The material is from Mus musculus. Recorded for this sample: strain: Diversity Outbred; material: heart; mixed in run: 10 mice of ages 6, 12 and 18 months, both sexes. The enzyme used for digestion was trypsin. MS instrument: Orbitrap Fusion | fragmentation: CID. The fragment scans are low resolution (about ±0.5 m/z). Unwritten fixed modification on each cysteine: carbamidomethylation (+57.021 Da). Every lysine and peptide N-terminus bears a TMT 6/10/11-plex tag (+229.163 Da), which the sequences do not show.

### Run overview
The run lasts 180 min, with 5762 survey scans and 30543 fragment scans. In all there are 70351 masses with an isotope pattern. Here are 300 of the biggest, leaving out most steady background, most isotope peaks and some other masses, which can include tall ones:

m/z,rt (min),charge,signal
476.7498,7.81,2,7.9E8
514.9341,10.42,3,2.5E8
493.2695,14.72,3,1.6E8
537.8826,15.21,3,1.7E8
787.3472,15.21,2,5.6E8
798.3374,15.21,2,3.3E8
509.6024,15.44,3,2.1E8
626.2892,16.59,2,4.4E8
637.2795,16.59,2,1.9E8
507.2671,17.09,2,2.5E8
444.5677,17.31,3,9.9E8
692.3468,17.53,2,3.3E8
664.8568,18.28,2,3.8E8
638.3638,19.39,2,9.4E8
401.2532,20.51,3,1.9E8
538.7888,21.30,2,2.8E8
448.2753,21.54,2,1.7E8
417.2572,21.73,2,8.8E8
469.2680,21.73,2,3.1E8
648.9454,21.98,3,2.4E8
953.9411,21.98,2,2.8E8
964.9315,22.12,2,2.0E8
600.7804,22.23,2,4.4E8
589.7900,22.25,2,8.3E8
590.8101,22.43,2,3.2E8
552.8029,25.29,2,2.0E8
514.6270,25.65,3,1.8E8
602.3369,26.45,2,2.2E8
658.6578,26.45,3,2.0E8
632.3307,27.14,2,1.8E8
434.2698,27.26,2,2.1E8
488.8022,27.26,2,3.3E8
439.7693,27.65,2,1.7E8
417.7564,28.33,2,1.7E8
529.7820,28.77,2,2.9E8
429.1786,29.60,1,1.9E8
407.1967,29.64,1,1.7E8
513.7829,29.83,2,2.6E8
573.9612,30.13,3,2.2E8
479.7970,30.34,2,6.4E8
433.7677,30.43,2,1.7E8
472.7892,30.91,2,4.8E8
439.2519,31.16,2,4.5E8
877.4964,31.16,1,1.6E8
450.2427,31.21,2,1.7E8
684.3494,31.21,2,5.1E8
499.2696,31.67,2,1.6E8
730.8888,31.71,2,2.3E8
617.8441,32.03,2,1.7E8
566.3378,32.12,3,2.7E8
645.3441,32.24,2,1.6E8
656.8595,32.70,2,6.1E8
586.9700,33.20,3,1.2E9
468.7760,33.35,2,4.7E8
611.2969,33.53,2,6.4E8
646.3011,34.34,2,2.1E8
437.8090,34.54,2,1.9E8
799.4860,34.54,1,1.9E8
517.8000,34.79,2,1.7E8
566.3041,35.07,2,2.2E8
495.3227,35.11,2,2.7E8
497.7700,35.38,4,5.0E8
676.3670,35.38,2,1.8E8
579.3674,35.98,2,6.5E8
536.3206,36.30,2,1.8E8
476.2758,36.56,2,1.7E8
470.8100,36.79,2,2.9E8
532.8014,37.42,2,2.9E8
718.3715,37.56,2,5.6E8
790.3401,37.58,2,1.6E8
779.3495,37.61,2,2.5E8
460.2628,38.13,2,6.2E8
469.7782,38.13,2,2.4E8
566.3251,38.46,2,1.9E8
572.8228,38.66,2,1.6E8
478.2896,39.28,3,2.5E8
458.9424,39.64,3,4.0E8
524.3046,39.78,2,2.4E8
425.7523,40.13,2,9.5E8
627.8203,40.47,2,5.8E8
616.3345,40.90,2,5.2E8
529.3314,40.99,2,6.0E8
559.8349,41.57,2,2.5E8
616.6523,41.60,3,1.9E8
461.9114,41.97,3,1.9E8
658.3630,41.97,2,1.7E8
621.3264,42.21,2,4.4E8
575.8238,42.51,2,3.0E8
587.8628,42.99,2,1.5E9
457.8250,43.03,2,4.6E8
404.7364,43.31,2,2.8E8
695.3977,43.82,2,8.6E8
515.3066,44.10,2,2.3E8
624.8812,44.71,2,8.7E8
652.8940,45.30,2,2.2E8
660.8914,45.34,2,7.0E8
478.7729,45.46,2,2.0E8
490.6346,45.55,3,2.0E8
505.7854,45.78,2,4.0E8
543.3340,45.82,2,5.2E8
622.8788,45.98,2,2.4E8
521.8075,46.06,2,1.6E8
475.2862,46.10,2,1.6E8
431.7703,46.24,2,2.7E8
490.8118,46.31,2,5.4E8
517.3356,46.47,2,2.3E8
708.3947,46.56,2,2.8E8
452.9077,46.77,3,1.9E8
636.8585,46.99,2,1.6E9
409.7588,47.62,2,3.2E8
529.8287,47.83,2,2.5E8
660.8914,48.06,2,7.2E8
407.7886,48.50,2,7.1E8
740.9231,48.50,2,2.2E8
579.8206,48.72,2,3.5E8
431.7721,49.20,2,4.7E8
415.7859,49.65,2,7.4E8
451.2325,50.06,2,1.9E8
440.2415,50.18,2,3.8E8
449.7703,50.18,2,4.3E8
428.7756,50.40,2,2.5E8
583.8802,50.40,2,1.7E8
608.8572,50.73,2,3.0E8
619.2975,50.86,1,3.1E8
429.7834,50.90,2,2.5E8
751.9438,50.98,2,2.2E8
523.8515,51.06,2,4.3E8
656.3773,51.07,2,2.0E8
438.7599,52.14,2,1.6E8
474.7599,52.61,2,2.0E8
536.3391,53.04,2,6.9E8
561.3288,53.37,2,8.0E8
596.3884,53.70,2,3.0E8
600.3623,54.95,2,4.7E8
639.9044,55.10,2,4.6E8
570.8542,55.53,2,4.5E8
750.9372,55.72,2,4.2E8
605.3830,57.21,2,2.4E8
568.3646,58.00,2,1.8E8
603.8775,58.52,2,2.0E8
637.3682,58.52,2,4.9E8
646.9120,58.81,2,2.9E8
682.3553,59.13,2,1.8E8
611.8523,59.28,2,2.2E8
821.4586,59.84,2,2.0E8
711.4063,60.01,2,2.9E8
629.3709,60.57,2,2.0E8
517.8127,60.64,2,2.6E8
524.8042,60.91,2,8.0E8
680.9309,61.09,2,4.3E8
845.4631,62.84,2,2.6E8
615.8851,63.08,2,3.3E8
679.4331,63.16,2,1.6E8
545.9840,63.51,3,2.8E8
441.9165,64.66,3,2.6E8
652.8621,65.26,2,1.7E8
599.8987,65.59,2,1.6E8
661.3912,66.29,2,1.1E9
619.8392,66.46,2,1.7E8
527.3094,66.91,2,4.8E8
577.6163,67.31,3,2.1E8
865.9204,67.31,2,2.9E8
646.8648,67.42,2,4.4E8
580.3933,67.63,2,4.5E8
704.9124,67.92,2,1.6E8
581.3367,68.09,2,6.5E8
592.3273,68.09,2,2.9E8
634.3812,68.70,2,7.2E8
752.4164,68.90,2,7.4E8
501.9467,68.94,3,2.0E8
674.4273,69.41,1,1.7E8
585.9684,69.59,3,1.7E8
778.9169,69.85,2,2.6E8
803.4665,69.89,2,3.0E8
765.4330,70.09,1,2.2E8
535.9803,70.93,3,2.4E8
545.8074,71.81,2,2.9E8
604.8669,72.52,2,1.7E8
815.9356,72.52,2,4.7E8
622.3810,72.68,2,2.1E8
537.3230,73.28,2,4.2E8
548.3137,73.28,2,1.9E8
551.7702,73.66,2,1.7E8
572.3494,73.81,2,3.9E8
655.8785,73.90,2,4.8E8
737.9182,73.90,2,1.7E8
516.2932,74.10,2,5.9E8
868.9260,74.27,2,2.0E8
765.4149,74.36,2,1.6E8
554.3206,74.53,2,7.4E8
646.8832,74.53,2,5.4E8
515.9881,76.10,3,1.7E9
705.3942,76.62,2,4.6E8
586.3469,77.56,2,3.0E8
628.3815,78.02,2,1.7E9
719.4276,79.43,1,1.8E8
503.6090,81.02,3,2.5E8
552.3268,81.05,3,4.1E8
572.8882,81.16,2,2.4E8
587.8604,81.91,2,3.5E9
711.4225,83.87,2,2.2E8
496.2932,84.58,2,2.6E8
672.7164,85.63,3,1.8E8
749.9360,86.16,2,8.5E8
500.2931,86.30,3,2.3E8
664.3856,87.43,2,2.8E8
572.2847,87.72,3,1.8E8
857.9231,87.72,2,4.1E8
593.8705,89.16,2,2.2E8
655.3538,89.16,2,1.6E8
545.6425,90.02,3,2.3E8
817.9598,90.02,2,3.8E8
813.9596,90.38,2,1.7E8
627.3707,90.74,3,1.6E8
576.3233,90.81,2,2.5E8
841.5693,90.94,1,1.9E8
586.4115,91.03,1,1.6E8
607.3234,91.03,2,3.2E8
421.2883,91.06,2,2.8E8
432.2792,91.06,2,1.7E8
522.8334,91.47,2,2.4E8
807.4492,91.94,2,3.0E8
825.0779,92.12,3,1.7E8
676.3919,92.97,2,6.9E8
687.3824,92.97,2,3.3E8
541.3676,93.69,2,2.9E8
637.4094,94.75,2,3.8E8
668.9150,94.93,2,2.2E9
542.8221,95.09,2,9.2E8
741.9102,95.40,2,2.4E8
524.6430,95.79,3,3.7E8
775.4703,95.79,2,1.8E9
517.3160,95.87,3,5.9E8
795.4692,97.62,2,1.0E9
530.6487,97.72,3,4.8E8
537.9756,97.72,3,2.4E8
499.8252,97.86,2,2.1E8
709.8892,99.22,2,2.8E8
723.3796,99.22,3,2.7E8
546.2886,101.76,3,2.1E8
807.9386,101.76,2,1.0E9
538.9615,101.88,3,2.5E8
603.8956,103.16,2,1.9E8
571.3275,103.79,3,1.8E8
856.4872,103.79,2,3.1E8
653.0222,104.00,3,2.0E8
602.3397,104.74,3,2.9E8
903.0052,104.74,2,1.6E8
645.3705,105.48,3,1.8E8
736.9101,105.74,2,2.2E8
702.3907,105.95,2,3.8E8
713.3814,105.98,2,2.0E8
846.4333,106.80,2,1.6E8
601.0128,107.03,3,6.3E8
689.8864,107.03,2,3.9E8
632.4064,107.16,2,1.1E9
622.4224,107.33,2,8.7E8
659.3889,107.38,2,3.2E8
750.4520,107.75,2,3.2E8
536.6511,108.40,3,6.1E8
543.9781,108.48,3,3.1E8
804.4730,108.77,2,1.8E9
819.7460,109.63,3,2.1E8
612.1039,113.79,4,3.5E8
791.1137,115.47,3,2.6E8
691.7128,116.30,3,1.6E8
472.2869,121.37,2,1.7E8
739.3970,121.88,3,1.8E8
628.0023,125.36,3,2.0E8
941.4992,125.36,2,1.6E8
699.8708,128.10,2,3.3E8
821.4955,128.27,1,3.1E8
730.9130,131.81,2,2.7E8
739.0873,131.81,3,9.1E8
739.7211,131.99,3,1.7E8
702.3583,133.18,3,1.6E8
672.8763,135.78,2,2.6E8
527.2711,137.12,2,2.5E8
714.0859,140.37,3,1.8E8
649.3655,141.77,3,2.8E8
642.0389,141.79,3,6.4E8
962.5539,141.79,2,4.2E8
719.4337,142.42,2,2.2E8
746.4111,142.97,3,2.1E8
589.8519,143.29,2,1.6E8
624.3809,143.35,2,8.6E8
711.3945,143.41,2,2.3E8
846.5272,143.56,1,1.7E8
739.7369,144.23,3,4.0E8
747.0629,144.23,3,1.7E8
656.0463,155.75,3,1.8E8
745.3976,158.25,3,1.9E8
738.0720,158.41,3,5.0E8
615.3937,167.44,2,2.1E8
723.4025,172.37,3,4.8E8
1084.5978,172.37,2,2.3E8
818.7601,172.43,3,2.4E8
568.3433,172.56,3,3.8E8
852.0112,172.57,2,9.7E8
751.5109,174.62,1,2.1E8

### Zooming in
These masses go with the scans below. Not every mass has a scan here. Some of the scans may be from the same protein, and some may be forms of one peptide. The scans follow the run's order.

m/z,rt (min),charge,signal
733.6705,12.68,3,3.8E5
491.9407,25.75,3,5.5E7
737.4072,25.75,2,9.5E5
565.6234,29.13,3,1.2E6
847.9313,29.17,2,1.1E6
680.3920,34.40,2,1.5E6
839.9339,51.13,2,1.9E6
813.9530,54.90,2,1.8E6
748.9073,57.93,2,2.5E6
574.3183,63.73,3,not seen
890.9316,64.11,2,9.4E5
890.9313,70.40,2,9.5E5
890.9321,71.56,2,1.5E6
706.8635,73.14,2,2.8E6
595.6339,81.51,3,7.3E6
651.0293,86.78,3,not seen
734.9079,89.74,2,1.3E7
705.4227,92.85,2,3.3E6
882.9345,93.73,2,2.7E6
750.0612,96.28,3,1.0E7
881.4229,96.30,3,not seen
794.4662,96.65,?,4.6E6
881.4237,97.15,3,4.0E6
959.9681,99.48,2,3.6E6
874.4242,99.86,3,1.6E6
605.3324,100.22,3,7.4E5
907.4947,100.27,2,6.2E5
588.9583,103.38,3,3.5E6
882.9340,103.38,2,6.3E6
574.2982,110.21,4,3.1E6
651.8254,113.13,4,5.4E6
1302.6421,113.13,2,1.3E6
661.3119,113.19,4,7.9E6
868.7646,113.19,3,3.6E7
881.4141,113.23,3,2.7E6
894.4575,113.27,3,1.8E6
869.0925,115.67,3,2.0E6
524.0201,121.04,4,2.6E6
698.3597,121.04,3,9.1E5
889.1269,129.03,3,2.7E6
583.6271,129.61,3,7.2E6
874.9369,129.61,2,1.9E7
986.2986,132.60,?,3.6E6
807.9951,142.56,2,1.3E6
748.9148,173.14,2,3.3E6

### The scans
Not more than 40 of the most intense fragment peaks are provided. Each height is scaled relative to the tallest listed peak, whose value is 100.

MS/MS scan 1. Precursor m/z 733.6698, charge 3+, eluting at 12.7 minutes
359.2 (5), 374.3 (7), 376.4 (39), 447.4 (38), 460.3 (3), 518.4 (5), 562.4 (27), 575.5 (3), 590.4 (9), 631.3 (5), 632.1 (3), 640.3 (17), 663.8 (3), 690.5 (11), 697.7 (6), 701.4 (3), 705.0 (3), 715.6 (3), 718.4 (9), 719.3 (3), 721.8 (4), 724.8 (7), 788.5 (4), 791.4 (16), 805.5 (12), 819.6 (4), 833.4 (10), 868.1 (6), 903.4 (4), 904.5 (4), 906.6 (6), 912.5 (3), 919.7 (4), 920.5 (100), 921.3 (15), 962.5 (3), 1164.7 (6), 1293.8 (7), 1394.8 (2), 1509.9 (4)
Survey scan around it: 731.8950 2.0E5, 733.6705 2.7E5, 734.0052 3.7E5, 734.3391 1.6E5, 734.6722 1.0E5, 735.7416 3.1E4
Leading candidate: SEESEEPM[Oxidation]ETDQN[Deamidated]AK
Assignment confidence: probable
Other candidates: SEESEEP[Oxidation]METDQN[Deamidated]AK, unlikely
The fragments leave the site open.
Matched peaks for the leading candidate:
ion	m/z
b6	920.5
y1	376.4
y2	447.4
y3	562.4
y9 2+	640.3
b5	791.4
b6 isotope	921.3
y5	805.5
y4	690.5
y6	906.6
b13-H2O 2+	868.1
y7 2+	518.4
b12 2+	819.6
y5-NH3	788.5
b3	575.5
b14 2+	912.5
y10 2+	705.0
b10	1394.8

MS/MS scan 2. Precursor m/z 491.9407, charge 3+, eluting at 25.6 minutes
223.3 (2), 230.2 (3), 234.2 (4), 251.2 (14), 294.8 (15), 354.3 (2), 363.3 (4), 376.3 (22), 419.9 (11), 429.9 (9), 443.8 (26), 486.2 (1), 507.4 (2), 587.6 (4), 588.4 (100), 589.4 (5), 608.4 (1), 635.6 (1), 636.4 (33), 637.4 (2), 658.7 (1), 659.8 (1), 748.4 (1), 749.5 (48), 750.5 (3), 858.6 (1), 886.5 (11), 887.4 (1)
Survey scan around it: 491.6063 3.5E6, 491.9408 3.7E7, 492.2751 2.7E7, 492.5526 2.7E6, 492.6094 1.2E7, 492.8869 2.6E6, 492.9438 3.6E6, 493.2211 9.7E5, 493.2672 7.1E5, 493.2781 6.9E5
Leading candidate: NYELHPDK
Assignment confidence: confident
Matched peaks:
ion	m/z
y3	588.4
b4	749.5
b3	636.4
b5 2+	443.8
y1	376.3
y3 2+	294.8
y5 2+	419.9
b5	886.5
y3 isotope	589.4
y4 2+	363.3
b4 isotope	750.5
y4-H2O 2+	354.3
b3 isotope	637.4
b5 isotope	887.4

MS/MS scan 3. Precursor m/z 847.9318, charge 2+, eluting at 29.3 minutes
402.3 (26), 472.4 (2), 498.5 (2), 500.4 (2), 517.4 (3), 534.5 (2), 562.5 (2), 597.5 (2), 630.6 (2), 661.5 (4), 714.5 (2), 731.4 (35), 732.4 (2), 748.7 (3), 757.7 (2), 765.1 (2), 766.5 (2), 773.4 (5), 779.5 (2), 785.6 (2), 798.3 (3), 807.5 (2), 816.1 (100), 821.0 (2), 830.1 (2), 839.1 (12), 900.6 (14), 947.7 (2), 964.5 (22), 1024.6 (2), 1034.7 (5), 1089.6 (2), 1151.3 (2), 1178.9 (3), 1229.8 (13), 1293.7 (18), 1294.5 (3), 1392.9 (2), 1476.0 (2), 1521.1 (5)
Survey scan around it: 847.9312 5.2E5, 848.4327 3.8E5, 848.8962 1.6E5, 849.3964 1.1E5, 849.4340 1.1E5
Leading candidate: GM[Oxidation]QVSTDTLDVQR
Assignment confidence: confident
Matched peaks:
ion	m/z
y6	731.4
y3	402.3
b7	964.5
b10	1293.7
precursor-H2O 2+	839.1
y9	1034.7
b12	1521.1
b4	661.5
b5	748.7
b9	1178.9
y4	517.4
y6 isotope	732.4
b11	1392.9

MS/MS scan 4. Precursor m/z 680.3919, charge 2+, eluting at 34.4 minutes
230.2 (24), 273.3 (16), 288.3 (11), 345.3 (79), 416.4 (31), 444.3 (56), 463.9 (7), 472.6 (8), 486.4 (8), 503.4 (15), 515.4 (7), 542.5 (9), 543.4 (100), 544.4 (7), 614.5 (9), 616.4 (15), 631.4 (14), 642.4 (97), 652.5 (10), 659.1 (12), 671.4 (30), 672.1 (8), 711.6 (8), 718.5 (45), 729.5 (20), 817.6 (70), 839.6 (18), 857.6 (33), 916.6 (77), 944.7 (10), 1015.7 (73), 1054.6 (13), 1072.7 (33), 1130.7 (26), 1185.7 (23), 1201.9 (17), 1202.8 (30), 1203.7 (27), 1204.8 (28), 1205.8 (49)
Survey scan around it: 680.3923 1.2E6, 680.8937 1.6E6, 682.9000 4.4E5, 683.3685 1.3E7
Leading candidate: DVVVSQSQLR
Assignment confidence: confident
Matched peaks:
ion	m/z
b3	543.4
b4	642.4
b1	345.3
y8	916.6
y9	1015.7
y7	817.6
b2	444.3
y6	718.5
b8	1072.7
b6	857.6
y3 or a2	416.4
precursor-H2O 2+	671.4
b9	1185.7
b5	729.5
b6-H2O	839.6
y4	503.4
y5	631.4
b8-H2O	1054.6
y2	288.3
b7	944.7
a4	614.5
y4-NH3	486.4
b5-H2O	711.6
b3 isotope	544.4
a3	515.4

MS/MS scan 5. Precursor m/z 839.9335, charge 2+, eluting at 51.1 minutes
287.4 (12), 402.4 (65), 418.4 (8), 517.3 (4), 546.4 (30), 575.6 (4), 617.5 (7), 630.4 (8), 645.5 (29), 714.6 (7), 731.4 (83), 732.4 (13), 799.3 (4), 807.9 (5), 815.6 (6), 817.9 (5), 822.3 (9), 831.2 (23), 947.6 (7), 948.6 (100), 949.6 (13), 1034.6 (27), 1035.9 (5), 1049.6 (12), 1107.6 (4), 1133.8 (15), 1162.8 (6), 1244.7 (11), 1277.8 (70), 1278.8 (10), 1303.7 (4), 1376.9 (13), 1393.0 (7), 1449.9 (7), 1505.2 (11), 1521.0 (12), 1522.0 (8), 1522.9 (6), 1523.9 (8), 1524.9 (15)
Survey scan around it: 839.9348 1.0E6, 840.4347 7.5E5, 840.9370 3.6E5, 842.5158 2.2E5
Compared with scan 3, the neutral mass is about 16.00 Da lighter. Shared peaks include that scan's y3, y4, y6 and y9. Shifted by that mass: scan 3's b4 to 645.5, b7 to 948.6, b9 to 1162.8, b10 to 1277.8, b11 to 1376.9.
Leading candidate: GMQVSTDTLDVQR
Assignment confidence: confident
Matched peaks:
ion	m/z
b7	948.6
y6	731.4
b10	1277.8
y3	402.4
b3	546.4
b4	645.5
y9	1034.6
precursor-H2O 2+	831.2
y10	1133.8
b7 isotope	949.6
b11	1376.9
b8	1049.6
b1	287.4
y11-NH3	1244.7
b12	1505.2
b10 isotope	1278.8
y5	630.4
b2	418.4
a4	617.5
y8	947.6
y12	1393.0
b6-H2O	815.6
b9	1162.8
y4	517.3

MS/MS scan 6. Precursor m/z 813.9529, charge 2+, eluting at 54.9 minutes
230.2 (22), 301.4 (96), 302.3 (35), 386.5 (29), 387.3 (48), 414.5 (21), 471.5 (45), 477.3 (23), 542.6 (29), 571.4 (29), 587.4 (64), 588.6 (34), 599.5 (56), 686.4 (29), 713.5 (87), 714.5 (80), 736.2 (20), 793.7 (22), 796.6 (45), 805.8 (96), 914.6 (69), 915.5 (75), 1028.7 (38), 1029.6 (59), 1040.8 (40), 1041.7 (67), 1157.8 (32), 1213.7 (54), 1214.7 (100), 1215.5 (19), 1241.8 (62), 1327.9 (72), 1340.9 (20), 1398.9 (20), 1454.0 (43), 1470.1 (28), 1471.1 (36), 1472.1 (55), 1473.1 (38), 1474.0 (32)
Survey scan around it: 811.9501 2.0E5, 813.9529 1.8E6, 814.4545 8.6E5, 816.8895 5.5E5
Leading candidate: ALGQNPTQ[Deamidated]AEVLR
Assignment confidence: probable
Matched peaks:
ion	m/z
b1	301.4
b5	713.5
y8	914.6
y5	587.4
b4	599.5
y11	1213.7
y3	387.3
b3	471.5
b8	1040.8
y9	1028.7
a2	386.5
a4	571.4
b6-NH3	793.7
b2	414.5

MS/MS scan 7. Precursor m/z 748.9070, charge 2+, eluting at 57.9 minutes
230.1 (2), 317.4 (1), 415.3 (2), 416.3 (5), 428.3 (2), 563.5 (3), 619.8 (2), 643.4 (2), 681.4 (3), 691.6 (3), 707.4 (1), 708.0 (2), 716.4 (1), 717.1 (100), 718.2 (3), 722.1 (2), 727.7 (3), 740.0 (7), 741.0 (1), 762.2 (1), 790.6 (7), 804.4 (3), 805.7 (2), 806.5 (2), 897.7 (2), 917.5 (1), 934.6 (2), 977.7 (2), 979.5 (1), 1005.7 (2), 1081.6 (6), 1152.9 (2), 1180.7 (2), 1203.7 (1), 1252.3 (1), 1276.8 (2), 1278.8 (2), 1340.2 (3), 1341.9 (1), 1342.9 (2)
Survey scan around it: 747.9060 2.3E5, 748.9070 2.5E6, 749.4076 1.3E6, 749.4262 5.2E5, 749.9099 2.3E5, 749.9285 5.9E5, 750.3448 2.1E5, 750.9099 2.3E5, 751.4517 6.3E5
Leading candidate: SVFQVSQM[Oxidation]VAR
Assignment confidence: confident
Matched peaks:
ion	m/z
precursor-H2O 2+	740.0
b5	790.6
y9	1081.6
b2	416.3
b4	691.6
b3	563.5
b7	1005.7
y8	934.6
a7	977.7
b8	1152.9

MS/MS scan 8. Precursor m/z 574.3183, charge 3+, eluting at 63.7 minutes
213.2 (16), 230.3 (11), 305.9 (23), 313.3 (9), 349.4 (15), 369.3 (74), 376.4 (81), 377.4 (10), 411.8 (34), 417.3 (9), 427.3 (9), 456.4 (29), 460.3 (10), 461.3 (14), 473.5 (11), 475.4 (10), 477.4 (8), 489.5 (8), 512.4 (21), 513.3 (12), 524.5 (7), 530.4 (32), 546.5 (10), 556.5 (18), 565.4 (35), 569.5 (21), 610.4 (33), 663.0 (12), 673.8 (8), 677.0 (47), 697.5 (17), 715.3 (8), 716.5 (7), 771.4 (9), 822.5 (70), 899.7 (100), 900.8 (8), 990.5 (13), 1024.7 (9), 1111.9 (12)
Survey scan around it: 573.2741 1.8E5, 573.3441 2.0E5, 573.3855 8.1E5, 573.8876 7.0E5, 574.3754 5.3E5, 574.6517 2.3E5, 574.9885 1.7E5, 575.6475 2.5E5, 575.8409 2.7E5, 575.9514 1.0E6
Leading candidate: ILIQSDPDPGSPPR
Assignment confidence: confident
Matched peaks:
ion	m/z
b6	899.7
y3	369.3
y8	822.5
b11 2+	677.0
y8 2+	411.8
y6	610.4
b2 or y4	456.4
y6 2+	305.9
b3	569.5
b8 2+	556.5
b4	697.5
b4 2+	349.4
y9-H2O 2+	460.3
b6 isotope	900.8

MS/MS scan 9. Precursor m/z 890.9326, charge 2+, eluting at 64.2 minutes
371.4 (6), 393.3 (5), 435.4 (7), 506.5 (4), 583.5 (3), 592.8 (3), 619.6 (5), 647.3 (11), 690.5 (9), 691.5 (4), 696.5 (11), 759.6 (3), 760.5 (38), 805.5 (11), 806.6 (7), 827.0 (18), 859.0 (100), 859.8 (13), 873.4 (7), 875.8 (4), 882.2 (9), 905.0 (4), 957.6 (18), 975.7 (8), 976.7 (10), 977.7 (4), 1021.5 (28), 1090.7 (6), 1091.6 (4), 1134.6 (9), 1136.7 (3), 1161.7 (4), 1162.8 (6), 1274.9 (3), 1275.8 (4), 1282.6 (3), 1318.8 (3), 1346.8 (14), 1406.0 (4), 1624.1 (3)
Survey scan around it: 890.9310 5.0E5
Leading candidate: GMQVNM[Oxidation]DIPDM[Oxidation]LR
Assignment confidence: probable
Matched peaks:
ion	m/z
y6	760.5
b7	1021.5
y5	647.3
b8	1134.6
precursor-H2O 2+	882.2
y3	435.4
y9	1136.7
b5	759.6

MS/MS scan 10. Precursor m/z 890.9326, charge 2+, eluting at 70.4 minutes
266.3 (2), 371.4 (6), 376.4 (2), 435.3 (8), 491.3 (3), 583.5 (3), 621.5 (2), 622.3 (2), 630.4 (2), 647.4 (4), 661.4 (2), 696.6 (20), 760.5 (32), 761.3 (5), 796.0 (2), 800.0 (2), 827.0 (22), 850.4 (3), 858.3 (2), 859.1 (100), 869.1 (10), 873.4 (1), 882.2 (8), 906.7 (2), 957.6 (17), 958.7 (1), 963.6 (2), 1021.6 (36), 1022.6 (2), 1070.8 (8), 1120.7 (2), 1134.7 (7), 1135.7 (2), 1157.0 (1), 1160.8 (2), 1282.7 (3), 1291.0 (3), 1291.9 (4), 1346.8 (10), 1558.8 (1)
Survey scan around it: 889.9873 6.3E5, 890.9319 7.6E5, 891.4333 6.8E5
Same precursor as scan 9, but 6 min later. A modification may sit on another residue here, which would move the fragments between the two sites. The peaks in common include scan 9's b7, b8, y3, y5 and y6.
Leading candidate: GM[Oxidation]QVNMDIPDM[Oxidation]LR
Assignment confidence: probable
Matched peaks:
ion	m/z
b7	1021.6
y6	760.5
b10	1346.8
precursor-H2O 2+	882.2
y3	435.3
b8	1134.7
y5	647.4
b7 isotope	1022.6
y5-NH3	630.4
b4	661.4
b8 isotope	1135.7

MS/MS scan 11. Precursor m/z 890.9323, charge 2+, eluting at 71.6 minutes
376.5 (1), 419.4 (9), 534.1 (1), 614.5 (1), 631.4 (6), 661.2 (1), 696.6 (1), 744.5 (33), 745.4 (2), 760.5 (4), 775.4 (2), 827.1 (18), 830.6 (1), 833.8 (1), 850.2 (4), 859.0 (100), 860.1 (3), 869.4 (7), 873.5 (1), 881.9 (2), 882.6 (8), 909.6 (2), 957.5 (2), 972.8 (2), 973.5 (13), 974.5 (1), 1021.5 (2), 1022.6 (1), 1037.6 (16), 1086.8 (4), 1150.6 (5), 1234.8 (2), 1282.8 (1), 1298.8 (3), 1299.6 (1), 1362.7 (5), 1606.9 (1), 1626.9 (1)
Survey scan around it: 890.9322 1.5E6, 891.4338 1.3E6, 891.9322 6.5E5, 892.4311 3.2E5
Leading candidate: GM[Oxidation]QVNM[Oxidation]DIPDMLR
Assignment confidence: confident
Matched peaks:
ion	m/z
y6	744.5
b7	1037.6
y3	419.4
y5	631.4
b10	1362.7
b8	1150.6
y6 isotope	745.4
precursor-H2O 2+	881.9

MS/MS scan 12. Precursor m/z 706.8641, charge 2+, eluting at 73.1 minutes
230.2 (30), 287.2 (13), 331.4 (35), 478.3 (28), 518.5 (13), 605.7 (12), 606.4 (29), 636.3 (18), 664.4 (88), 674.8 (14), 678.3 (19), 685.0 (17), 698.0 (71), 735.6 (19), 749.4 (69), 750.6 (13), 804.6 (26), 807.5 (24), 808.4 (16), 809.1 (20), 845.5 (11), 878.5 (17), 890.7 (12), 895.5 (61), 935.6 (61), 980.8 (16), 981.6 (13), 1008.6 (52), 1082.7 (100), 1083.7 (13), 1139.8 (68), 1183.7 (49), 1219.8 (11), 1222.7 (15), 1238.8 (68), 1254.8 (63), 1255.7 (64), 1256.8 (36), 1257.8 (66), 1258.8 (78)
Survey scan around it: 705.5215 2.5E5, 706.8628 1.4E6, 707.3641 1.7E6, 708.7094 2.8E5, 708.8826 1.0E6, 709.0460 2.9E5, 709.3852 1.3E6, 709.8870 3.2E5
Leading candidate: TFGEACLMVR
Assignment confidence: confident
Matched peaks:
ion	m/z
y9	1082.7
b4	664.4
precursor-H2O 2+	698.0
y6	749.4
b9	1238.8
b8	1139.8
y8	935.6
b6	895.5
b7	1008.6
b1	331.4
b2	478.3
b5	735.6
y5	678.3
a4	636.3
y7	878.5
y4	518.5
y9 isotope	1083.7

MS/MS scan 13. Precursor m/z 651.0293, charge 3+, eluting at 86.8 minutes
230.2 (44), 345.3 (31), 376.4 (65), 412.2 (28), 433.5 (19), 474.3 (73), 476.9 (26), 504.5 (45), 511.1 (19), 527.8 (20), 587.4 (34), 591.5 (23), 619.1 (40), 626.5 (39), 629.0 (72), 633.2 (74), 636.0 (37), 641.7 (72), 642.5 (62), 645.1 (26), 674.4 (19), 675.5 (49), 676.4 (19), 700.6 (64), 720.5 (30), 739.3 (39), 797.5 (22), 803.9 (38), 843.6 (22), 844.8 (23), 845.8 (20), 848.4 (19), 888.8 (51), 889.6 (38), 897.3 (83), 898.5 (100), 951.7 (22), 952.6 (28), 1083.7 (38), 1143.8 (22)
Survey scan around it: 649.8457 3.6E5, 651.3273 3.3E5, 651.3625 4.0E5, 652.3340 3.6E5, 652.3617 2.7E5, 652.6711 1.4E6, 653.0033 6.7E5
Leading candidate: no reliable match

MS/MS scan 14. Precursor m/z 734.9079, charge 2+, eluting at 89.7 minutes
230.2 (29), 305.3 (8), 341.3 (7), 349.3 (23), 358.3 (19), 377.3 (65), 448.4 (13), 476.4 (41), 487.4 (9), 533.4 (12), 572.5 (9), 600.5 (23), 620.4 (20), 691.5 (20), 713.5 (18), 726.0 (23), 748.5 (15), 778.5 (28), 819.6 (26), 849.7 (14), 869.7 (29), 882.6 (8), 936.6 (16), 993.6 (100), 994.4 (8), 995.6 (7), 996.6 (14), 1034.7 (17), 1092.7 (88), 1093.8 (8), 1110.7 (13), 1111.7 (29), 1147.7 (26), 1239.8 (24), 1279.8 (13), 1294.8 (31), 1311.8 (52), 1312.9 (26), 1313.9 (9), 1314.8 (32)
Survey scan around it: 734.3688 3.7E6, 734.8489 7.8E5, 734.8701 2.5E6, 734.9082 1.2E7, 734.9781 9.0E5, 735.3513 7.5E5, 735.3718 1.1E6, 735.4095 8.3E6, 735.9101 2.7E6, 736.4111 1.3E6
Leading candidate: FVGSAGASQLFR
Assignment confidence: confident
Matched peaks:
ion	m/z
y10	993.6
y11	1092.7
b1	377.3
b2	476.4
b11	1294.8
y7	778.5
b10	1147.7
b7	819.6
precursor-H2O 2+	726.0
a1	349.3
b5	691.5
b4	620.4
b9	1034.7
y9	936.6
b6	748.5
y8	849.7
a2	448.4
b3	533.4
y11 isotope	1093.8
y10 isotope	994.4
y2-NH3	305.3

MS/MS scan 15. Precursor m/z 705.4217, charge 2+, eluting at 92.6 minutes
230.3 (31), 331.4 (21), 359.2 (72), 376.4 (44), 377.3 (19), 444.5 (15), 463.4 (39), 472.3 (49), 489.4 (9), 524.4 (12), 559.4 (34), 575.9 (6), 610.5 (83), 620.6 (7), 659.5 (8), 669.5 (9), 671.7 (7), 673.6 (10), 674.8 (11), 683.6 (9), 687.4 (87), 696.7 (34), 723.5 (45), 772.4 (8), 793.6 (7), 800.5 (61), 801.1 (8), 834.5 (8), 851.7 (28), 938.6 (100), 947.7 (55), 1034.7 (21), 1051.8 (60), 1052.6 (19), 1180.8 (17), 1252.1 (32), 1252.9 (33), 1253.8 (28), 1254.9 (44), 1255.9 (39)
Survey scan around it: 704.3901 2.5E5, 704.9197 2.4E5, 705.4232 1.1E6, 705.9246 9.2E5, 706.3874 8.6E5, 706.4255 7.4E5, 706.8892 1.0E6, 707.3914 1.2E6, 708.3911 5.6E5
Leading candidate: EISQIFSK
Assignment confidence: confident
Matched peaks:
ion	m/z
y6	938.6
b4	687.4
y3	610.5
b1	359.2
b5	800.5
y7	1051.8
b6	947.7
b2	472.3
y4	723.5
y1	376.4
y2	463.4
precursor-H2O 2+	696.7
b3	559.4
y5	851.7
a1	331.4
b7	1034.7
y7 isotope	1052.6
b4-H2O	669.5
a4	659.5
y5-NH3	834.5

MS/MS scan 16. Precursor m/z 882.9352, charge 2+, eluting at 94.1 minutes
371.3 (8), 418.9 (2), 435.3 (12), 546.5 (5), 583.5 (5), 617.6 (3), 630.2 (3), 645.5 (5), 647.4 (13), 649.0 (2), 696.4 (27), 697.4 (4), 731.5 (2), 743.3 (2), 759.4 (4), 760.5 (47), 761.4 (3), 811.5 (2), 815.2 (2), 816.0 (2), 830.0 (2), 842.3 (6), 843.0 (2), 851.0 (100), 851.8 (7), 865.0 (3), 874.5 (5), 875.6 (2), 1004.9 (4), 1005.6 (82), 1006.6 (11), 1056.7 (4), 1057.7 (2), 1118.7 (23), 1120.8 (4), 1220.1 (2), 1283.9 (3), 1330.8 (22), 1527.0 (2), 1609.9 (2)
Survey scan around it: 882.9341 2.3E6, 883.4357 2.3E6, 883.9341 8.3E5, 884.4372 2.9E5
Compared with scan 9, this peptide measures about 15.99 Da lighter. Shared peaks include that scan's b5, y3, y5 and y6. Moved by the same mass: scan 9's b7 to 1005.6, b8 to 1118.7.
Leading candidate: GMQVNMDIPDM[Oxidation]LR
Assignment confidence: confident
Matched peaks:
ion	m/z
b7	1005.6
y6	760.5
b8	1118.7
b10	1330.8
y5	647.4
y3	435.3
y8	1006.6
b3	546.5
b4	645.5
b5	759.4
a4	617.6
y6 isotope	761.4
a5	731.5

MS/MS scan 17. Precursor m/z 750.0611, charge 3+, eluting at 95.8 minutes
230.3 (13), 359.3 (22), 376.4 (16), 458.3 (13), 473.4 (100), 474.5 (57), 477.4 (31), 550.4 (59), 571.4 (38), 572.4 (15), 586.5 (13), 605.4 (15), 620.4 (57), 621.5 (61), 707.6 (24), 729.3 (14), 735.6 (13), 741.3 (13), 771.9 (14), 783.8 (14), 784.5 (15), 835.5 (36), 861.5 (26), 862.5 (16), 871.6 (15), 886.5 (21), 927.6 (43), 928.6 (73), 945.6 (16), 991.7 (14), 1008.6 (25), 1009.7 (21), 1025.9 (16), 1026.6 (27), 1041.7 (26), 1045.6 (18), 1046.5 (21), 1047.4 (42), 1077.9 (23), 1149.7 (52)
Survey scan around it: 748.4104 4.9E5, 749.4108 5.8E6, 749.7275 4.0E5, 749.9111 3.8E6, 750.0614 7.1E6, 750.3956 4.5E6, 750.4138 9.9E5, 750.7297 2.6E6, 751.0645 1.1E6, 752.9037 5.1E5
Leading candidate: unidentified

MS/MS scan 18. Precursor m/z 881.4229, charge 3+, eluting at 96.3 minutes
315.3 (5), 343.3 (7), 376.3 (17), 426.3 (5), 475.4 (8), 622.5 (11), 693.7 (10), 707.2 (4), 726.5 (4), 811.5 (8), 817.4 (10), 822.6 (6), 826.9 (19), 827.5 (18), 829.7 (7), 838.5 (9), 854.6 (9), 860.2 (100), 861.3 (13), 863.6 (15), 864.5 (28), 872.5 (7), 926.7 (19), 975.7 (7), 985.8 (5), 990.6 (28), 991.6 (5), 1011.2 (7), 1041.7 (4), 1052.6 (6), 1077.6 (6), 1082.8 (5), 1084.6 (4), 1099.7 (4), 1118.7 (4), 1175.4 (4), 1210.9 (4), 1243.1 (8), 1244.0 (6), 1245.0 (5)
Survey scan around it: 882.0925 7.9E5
Leading candidate: none found

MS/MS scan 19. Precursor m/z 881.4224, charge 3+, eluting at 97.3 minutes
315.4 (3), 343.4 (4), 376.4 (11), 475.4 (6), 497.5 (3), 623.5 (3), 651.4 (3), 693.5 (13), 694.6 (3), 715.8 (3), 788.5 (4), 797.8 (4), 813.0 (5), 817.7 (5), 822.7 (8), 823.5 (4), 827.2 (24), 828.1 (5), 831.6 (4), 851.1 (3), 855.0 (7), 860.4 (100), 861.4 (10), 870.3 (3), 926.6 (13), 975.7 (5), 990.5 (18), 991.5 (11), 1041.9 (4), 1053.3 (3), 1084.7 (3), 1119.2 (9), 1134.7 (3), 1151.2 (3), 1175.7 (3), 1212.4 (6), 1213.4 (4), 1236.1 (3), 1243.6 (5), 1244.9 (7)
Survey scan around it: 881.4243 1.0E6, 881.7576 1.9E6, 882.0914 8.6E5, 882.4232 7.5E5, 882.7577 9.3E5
Leading candidate: unknown

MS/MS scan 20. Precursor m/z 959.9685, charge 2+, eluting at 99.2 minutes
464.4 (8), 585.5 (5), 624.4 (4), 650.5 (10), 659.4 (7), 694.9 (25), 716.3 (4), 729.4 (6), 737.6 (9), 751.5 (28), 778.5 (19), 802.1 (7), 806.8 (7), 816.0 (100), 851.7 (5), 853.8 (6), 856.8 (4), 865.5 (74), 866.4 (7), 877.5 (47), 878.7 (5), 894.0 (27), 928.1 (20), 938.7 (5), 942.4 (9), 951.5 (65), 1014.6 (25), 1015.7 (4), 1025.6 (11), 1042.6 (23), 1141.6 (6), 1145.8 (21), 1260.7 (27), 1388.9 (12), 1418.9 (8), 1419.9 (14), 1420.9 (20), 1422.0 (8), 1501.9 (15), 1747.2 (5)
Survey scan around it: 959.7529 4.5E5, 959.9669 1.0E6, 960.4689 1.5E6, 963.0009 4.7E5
Leading candidate: AYWQVHMDQLEVGN
Assignment confidence: confident
Matched peaks:
ion	m/z
b11 2+	816.0
b12 2+	865.5
b5	877.5
b10 2+	751.5
b13 2+	894.0
b8	1260.7
b6	1014.6
b9 2+	694.9
y9	1042.6
b7	1145.8
b4	778.5
b10	1501.9
b9	1388.9
y9-NH3	1025.6
b3	650.5
b2	464.4
y6	659.4
y10	1141.6
b5 isotope	878.7
b6 isotope	1015.7

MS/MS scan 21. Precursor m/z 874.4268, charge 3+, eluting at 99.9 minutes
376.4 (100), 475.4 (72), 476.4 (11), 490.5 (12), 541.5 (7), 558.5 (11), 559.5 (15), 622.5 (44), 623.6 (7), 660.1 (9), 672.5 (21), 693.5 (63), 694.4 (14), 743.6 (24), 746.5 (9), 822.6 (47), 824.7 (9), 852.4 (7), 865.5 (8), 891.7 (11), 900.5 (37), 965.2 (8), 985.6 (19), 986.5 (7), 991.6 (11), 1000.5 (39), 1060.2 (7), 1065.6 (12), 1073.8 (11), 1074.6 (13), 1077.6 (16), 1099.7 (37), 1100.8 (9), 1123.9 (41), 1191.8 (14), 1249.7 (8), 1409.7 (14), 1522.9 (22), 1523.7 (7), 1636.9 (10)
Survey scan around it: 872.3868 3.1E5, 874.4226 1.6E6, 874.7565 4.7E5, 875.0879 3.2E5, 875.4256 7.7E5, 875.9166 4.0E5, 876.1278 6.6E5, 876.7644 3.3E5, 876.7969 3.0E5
Leading candidate: LM[Oxidation]AGQEDSN[Deamidated]GCINYEAFVK
Assignment confidence: probable
Matched peaks:
ion	m/z
y1	376.4
y2	475.4
y4	693.5
y5	822.6
y3	622.5
b18 2+	1123.9
b16 2+	1000.5
b14 2+	900.5
y7	1099.7
b12	1522.9
y6	985.6
b8	1077.6
y4 isotope	694.4
b11	1409.7
b2	490.5
b14-H2O 2+	891.7
y2 isotope	476.4
b16-H2O 2+	991.6
b13	1636.9
y7 isotope	1100.8
b5	746.5
b15 2+	965.2
b10	1249.7
y3 isotope	623.6
y7-H2O 2+	541.5
y6 isotope	986.5
b12 isotope	1523.7

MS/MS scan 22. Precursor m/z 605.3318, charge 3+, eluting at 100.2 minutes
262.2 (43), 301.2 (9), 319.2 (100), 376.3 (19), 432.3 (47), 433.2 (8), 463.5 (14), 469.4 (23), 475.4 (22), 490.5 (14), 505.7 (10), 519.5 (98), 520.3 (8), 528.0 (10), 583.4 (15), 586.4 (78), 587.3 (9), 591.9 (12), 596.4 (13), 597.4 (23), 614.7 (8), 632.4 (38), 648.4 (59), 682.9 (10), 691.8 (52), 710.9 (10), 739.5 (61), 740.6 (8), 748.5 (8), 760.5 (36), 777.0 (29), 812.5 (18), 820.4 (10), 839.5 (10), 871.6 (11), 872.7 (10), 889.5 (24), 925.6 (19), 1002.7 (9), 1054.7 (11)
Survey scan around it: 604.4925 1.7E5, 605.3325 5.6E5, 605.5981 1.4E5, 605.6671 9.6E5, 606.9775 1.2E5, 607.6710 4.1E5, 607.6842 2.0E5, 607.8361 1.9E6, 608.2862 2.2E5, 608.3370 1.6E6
Leading candidate: ENIPELEQLSIGSR
Assignment confidence: confident
Matched peaks:
ion	m/z
y3	319.2
y5	519.5
b3	586.4
b11-H2O 2+	739.5
b9 2+	648.4
b10 2+	691.8
y4	432.3
y2	262.2
y6	632.4
y7	760.5
b12 2+	777.0
y8	889.5
b6	925.6
b5	812.5
b6 2+	463.5
b8 2+	591.9
b7	1054.7
b7 2+	528.0
y3-H2O	301.2
y9	1002.7
b3 isotope	587.3
y4 isotope	433.2
y5 isotope	520.3
b11 2+	748.5

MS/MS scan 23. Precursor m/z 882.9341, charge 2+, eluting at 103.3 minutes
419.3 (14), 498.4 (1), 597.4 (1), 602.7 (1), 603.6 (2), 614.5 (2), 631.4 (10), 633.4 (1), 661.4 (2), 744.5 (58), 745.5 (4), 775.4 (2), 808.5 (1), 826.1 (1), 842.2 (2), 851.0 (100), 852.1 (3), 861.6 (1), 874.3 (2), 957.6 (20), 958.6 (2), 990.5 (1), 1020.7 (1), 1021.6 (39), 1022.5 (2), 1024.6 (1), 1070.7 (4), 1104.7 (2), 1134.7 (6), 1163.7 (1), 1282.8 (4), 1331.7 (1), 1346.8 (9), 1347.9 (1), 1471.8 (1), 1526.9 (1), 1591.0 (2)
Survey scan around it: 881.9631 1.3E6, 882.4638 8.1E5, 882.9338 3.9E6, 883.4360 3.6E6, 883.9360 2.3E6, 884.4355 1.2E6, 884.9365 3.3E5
Against scan 11, the neutral mass is about 16.00 Da lighter. Shared peaks include scan 11's y3, y5 and y6. Shifted by that mass: that scan's b7 to 1021.6, b8 to 1134.7, b10 to 1346.8.
Leading candidate: GM[Oxidation]QVNMDIPDMLR
Assignment confidence: confident
Matched peaks:
ion	m/z
y6	744.5
b7	1021.6
y3	419.3
y5	631.4
b10	1346.8
b8	1134.7
y6 isotope	745.5
b7 isotope	1022.5
b4	661.4
b5	775.4
b10 isotope	1347.9

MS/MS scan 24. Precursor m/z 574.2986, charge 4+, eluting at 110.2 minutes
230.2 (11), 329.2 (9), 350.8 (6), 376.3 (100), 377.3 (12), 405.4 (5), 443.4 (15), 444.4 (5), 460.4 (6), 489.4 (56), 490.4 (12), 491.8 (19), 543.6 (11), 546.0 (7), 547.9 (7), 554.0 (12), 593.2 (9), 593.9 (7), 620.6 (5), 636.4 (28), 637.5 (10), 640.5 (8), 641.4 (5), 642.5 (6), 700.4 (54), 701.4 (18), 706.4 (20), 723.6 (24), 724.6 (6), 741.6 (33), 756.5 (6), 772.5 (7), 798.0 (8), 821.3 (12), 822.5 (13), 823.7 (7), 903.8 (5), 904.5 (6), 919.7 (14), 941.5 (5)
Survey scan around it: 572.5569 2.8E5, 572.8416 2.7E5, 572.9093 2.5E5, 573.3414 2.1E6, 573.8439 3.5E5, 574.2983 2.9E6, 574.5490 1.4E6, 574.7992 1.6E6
Leading candidate: VNQELAGYTGGDVSFIK, carrying a calcium ion in place of two protons (+37.947 Da) at an undetermined site
Assignment confidence: probable
Matched peaks:
ion	m/z
y1	376.3
y2	489.4
b4	700.4
y12 2+	741.6
y3	636.4
y4	723.6
b4 isotope	701.4
b2	443.4
y5	822.5
y1 isotope	377.3
y2 isotope	490.4
y3 isotope	637.5
b1	329.2
y13 2+	798.0
y5 isotope	823.7
y4 isotope	724.6
b7	941.5
b2 isotope	444.4

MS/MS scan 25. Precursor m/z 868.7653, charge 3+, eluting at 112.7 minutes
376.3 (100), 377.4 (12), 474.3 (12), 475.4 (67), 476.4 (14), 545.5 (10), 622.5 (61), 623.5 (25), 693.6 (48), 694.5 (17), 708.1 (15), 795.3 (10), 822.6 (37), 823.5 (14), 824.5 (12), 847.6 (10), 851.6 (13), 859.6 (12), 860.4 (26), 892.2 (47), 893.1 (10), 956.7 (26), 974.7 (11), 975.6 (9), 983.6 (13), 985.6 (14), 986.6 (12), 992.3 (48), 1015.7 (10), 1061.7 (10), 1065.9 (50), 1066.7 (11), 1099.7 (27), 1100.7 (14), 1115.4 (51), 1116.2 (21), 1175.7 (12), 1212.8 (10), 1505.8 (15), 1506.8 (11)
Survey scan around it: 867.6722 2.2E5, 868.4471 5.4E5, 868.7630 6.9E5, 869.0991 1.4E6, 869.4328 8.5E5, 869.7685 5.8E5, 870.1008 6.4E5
Against scan 21, this peptide measures about 16.98 Da lighter. Recurring here: that scan's y1, y2, y3, y4, y5, y6 and y7. Shifted by that mass, divided by the ion's charge: scan 21's b12 to 1505.8, b14 2+ to 892.2, b15 2+ to 956.7, b16 2+ to 992.3, b18 2+ to 1115.4.
Leading candidate: LMAGQEDSNGCINYEAFVK
Assignment confidence: confident
Matched peaks:
ion	m/z
y1	376.3
y2	475.4
y3	622.5
b18 2+	1115.4
b17 2+ or y17 2+	1065.9
y4	693.6
b16 2+	992.3
b14 2+	892.2
y5	822.6
y7	1099.7
b15 2+	956.7
y3 isotope	623.5
y4 isotope	694.5
b12	1505.8
y5 isotope	823.5
y6	985.6
y2 isotope	476.4
y7 isotope	1100.7
b9	1175.7
y1 isotope	377.4
b6	859.6
b2	474.3
b7	974.7
b12 isotope	1506.8
y8	1212.8
b3	545.5
b8	1061.7

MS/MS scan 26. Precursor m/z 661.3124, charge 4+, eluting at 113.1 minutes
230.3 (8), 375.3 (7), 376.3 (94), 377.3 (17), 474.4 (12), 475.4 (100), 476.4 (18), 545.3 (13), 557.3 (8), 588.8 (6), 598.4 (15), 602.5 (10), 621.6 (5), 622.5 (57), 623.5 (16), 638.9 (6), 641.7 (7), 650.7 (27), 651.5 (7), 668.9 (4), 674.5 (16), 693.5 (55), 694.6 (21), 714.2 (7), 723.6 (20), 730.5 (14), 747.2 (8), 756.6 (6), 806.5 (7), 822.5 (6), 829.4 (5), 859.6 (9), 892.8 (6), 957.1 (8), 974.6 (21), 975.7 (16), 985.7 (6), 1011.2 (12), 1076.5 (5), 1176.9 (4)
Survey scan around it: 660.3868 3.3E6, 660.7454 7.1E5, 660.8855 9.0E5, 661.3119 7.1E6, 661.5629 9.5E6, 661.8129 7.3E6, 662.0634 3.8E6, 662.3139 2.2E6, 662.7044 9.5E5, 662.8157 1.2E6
Relative to scan 25, the neutral mass is about 37.95 Da heavier. Recurring here: scan 25's b3, b6, y1, y2, y3, y4, y5 and y6. Moved by the same mass, divided by the ion's charge: scan 25's b16 2+ to 1011.2.
Leading candidate: LMAGQEDSNGCINYEAFVK and a calcium ion in place of two protons (+37.947 Da), position not fixed by the fragments
Assignment confidence: probable
Matched peaks:
ion	m/z
y2	475.4
y1	376.3
y3	622.5
y4	693.5
y4 isotope	694.6
y2 isotope	476.4
y1 isotope	377.3
y3 isotope	623.5
b9-H2O 2+	598.4
b5	730.5
b3	545.3
b16 2+	1011.2
b2	474.4
b4	602.5
b6	859.6
y14 2+	957.1
y6	985.7
y5	822.5
b13 2+	829.4

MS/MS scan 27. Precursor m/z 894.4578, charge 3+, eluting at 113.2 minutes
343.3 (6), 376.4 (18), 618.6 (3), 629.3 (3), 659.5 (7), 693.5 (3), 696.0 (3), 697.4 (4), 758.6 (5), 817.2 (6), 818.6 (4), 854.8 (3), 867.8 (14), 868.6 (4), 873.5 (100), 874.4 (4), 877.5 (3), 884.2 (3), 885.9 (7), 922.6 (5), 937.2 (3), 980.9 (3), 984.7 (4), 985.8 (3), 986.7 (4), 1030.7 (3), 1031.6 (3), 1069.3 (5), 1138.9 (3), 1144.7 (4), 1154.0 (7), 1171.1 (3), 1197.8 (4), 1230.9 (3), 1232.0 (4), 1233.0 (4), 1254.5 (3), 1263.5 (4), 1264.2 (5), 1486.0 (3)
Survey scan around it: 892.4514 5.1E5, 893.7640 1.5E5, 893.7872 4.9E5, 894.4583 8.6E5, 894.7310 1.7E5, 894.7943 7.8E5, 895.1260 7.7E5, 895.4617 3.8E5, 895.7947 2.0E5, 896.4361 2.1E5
Leading candidate: LTGSYNTMVGNNEGSM[Oxidation]VLGLK plus a sodium ion in place of a proton (+21.982 Da), site not determined
Assignment confidence: unlikely
Matched peaks:
ion	m/z
y1	376.4
y4	659.5
b13 2+	817.2
b1	343.3
y5	758.6
b20-H2O 2+	1144.7
y12	1486.0

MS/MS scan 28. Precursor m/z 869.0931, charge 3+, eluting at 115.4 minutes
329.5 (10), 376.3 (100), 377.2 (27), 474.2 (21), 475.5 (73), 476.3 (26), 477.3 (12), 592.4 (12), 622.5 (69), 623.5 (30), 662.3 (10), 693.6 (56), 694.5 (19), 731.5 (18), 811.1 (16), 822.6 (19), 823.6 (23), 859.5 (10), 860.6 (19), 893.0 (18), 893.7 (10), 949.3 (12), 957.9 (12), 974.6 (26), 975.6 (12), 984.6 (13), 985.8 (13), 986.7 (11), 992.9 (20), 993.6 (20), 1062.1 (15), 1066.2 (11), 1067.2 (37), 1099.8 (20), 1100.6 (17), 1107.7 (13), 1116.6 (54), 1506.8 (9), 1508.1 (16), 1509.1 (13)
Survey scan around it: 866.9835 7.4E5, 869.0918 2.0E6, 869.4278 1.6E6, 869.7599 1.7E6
Relative to scan 25, this peptide measures about 0.98 Da heavier. Recurring here: scan 25's b7, y1, y2, y3, y4, y5, y6 and y7.
Leading candidate: LMAGQEDSN[Deamidated]GCINYEAFVK
Assignment confidence: possible
Other candidates: LMAGQ[Deamidated]EDSNGCINYEAFVK, unlikely; LMAGQEDSNGCIN[Deamidated]YEAFVK, unlikely
The fragments leave the site open.
Matched peaks for the leading candidate:
ion	m/z
y1	376.3
y2	475.5
y3	622.5
y4	693.6
y3 isotope	623.5
y1 isotope	377.2
y2 isotope	476.3
b7	974.6
b16 2+	992.9
y15-H2O 2+	993.6
y7	1099.8
y5	822.6
y4 isotope	694.5
b13 2+	811.1
y6	985.8
b7 isotope	975.6
b17 2+	1066.2
y6 isotope	986.7
b6	859.5
b12	1506.8

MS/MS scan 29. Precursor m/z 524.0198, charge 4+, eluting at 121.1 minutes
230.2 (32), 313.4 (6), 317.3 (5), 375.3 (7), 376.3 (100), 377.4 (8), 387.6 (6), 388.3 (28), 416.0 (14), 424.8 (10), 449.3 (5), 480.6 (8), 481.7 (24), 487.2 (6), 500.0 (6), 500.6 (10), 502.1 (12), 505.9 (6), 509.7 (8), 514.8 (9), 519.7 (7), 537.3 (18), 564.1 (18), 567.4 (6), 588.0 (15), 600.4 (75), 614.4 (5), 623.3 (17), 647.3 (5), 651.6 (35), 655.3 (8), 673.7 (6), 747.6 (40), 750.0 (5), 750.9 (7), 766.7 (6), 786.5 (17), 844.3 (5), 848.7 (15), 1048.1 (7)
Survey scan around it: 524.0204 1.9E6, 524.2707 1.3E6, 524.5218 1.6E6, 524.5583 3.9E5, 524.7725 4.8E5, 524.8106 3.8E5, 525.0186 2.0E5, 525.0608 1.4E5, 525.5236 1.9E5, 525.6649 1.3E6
Leading candidate: SAPDFTATAVVDGAFK plus a calcium ion in place of two protons (+37.947 Da), site not determined
Assignment confidence: probable
Matched peaks:
ion	m/z
y1	376.3
b4	600.4
y12 2+ or b5	747.6
y4	651.6
b2	388.3
y8 2+ or b9-H2O 2+	537.3
y10 2+	623.3
y9 2+	588.0
b6	848.7
y7 2+ or b8-H2O 2+	502.1
b6 2+	424.8
y1 isotope	377.4
precursor-H2O 4+	519.7
b1	317.3

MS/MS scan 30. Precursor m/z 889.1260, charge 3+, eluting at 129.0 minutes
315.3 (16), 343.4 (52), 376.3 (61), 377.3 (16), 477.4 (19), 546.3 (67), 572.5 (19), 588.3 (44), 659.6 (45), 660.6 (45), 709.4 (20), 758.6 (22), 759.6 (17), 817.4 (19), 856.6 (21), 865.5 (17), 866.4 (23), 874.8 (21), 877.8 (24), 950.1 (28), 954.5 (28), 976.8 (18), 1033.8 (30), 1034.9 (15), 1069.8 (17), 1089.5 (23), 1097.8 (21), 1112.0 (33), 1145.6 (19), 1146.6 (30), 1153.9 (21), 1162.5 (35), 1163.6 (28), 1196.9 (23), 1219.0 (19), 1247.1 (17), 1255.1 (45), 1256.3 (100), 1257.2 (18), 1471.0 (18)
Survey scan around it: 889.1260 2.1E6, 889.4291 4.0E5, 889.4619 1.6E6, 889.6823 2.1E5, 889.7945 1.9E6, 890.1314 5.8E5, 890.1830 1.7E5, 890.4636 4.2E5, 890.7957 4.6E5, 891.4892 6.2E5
Leading candidate: LTGSYNTMVGNNEGSMVLGLK plus a sodium ion in place of a proton (+21.982 Da), site not determined
Assignment confidence: probable
Matched peaks:
ion	m/z
y3	546.3
y1	376.3
b1	343.4
y4	659.6
b4	588.3
y20 2+	1162.5
y19 2+	1112.0
y8	1033.8
b16 2+	954.5
b9	1196.9
b19 2+	1089.5
y5	758.6
b8	1097.8
b20 2+	1145.6
b13 2+	817.4
y7	976.8
b6	865.5
y1 isotope	377.3
a1	315.3
y8 isotope	1034.9

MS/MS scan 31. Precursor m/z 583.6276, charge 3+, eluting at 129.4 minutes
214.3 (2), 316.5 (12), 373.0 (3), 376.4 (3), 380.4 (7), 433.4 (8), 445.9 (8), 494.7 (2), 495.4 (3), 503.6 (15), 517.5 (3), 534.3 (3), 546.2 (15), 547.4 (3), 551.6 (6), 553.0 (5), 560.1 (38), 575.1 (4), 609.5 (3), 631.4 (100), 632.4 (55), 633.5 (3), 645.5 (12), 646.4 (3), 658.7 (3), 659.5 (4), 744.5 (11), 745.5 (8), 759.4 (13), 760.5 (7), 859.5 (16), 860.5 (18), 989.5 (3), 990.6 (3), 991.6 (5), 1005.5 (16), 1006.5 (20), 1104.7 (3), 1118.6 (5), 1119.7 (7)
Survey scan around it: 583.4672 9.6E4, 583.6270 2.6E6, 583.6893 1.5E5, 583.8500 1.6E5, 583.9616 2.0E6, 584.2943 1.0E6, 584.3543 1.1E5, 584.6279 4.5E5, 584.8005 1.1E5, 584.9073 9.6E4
Against scan 23, the neutral mass is about 15.99 Da lighter. Recurring here: that scan's y5 and y6. Moved by the same mass: that scan's b4 to 645.5, b5 to 759.4, b7 to 1005.5, b8 to 1118.6.
Leading candidate: GMQVNMDIPDMLR
Assignment confidence: confident
Matched peaks:
ion	m/z
y5	631.4
y5 isotope	632.4
b8 2+	560.1
y7	859.5
b7	1005.5
b3	546.2
b7 2+	503.6
b5	759.4
y5 2+	316.5
b4	645.5
y6	744.5
b6 2+	445.9
b5 isotope	760.5
y9 2+	553.0
b8	1118.6
b4 isotope	646.4
y4	534.3
y6 2+	373.0
y9	1104.7
b3 isotope	547.4

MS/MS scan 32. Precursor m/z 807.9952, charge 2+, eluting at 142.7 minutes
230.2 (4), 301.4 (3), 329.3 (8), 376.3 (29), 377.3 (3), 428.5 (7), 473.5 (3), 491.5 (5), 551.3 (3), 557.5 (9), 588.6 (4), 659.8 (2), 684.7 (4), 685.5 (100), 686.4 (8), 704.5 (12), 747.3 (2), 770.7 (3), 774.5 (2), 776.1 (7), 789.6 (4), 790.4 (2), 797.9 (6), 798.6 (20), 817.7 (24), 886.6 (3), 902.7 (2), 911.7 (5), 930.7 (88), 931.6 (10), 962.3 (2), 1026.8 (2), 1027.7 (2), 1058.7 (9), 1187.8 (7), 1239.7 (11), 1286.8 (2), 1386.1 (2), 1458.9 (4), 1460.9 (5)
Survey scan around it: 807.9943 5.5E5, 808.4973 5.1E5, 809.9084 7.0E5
Leading candidate: VVEFLLPPDK
Assignment confidence: confident
Matched peaks:
ion	m/z
y4	685.5
b6	930.7
y1	376.3
b5	817.7
y5	798.6
b4	704.5
b9	1239.7
b6 isotope	931.6
y7	1058.7
b3	557.5
y4 isotope	686.4
b1	329.3
b2	428.5
y8	1187.8
y2	491.5
y6	911.7
y3	588.6
a5	789.6
a1	301.4
y1 isotope	377.3
y2-H2O	473.5
b7	1027.7
y9	1286.8
a6	902.7

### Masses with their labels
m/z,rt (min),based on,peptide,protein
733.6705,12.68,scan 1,SEESEEPM[Oxidation]ETDQN[Deamidated]AK (site uncertain),Hspa4
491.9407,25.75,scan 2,NYELHPDK,Ctsd
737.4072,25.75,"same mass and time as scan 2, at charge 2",NYELHPDK,Ctsd
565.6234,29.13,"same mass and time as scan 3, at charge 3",GM[Oxidation]QVSTDTLDVQR,Nebl
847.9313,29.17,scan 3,GM[Oxidation]QVSTDTLDVQR,Nebl
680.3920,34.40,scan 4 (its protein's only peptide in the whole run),DVVVSQSQLR,Nt5c1a (rests on one peptide)
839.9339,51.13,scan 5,GMQVSTDTLDVQR,Nebl
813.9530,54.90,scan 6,ALGQNPTQ[Deamidated]AEVLR,Myl3
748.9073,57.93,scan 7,SVFQVSQM[Oxidation]VAR,Cbr2
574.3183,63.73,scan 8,ILIQSDPDPGSPPR,Tnxb
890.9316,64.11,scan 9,GMQVNM[Oxidation]DIPDM[Oxidation]LR,Nebl
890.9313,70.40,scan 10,GM[Oxidation]QVNMDIPDM[Oxidation]LR,Nebl
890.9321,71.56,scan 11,GM[Oxidation]QVNM[Oxidation]DIPDMLR,Nebl
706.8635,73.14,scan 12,TFGEACLMVR,Dap3
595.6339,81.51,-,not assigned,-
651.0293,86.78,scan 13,not assigned,-
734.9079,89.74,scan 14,FVGSAGASQLFR,Mpc2
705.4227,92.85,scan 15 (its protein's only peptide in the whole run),EISQIFSK,Palld (rests on one peptide)
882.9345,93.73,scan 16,GMQVNMDIPDM[Oxidation]LR,Nebl
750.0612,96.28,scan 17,not assigned,-
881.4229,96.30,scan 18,not assigned,-
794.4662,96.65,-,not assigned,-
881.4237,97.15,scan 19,not assigned,-
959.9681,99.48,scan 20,AYWQVHMDQLEVGN,Ctsd
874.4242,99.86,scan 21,LM[Oxidation]AGQEDSN[Deamidated]GCINYEAFVK,Myl3
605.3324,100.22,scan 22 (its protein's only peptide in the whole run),ENIPELEQLSIGSR,Prune2 (rests on one peptide)
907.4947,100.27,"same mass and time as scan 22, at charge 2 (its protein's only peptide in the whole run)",ENIPELEQLSIGSR,Prune2 (rests on one peptide)
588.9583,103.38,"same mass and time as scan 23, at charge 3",GM[Oxidation]QVNMDIPDMLR,Nebl
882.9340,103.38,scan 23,GM[Oxidation]QVNMDIPDMLR,Nebl
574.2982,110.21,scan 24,"VNQELAGYTGGDVSFIK plus a calcium ion in place of two protons (+37.947 Da), site not determined",Samm50
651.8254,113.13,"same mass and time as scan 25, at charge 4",LMAGQEDSNGCINYEAFVK,Myl3
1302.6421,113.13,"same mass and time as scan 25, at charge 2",LMAGQEDSNGCINYEAFVK,Myl3
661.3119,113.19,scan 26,LMAGQEDSNGCINYEAFVK with a calcium ion in place of two protons (+37.947 Da) (unlocalised),Myl3
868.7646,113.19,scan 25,LMAGQEDSNGCINYEAFVK,Myl3
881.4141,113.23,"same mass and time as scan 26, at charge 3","LMAGQEDSNGCINYEAFVK plus a calcium ion in place of two protons (+37.947 Da), site not determined",Myl3
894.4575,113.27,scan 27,"LTGSYNTMVGNNEGSM[Oxidation]VLGLK and a sodium ion in place of a proton (+21.982 Da), position not fixed by the fragments (only a guess)","Samm50, if the peptide is right"
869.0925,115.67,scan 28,LMAGQEDSN[Deamidated]GCINYEAFVK (site uncertain),Myl3
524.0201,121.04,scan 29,"SAPDFTATAVVDGAFK, carrying a calcium ion in place of two protons (+37.947 Da) at an undetermined site",Prdx2
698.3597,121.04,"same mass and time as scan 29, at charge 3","SAPDFTATAVVDGAFK, carrying a calcium ion in place of two protons (+37.947 Da) at an undetermined site",Prdx2
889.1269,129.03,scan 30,LTGSYNTMVGNNEGSMVLGLK with a sodium ion in place of a proton (+21.982 Da); the site is not settled,Samm50
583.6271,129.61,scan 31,GMQVNMDIPDMLR,Nebl
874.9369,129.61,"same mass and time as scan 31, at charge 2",GMQVNMDIPDMLR,Nebl
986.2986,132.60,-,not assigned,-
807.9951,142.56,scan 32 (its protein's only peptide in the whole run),VVEFLLPPDK,Plin1 (rests on one peptide)
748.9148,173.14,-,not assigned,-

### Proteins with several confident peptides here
- Scans 2 and 20: 2 peptides of Cathepsin D (Ctsd, P18242). These scans cover residues 266-279 and 344-351 of its 410 residues.
- Scans 3, 5, 9, 10, 11, 16, 23 and 31: 2 peptides of Nebulette (Nebl, B7ZCI2). These scans cover residues 498-510 and 535-547 of its 1014 residues.
- Scans 6, 21, 25, 26 and 28: 2 peptides of Myosin light chain 3 (Myl3, P09542). These scans cover residues 91-103 and 181-199 of its 204 residues.
- Scans 24 and 30: 2 peptides of Sorting and assembly machinery component 50 homolog (Samm50, Q8BGH2). These scans cover residues 128-148 and 281-297 of its 469 residues. Scan 27 may belong here too.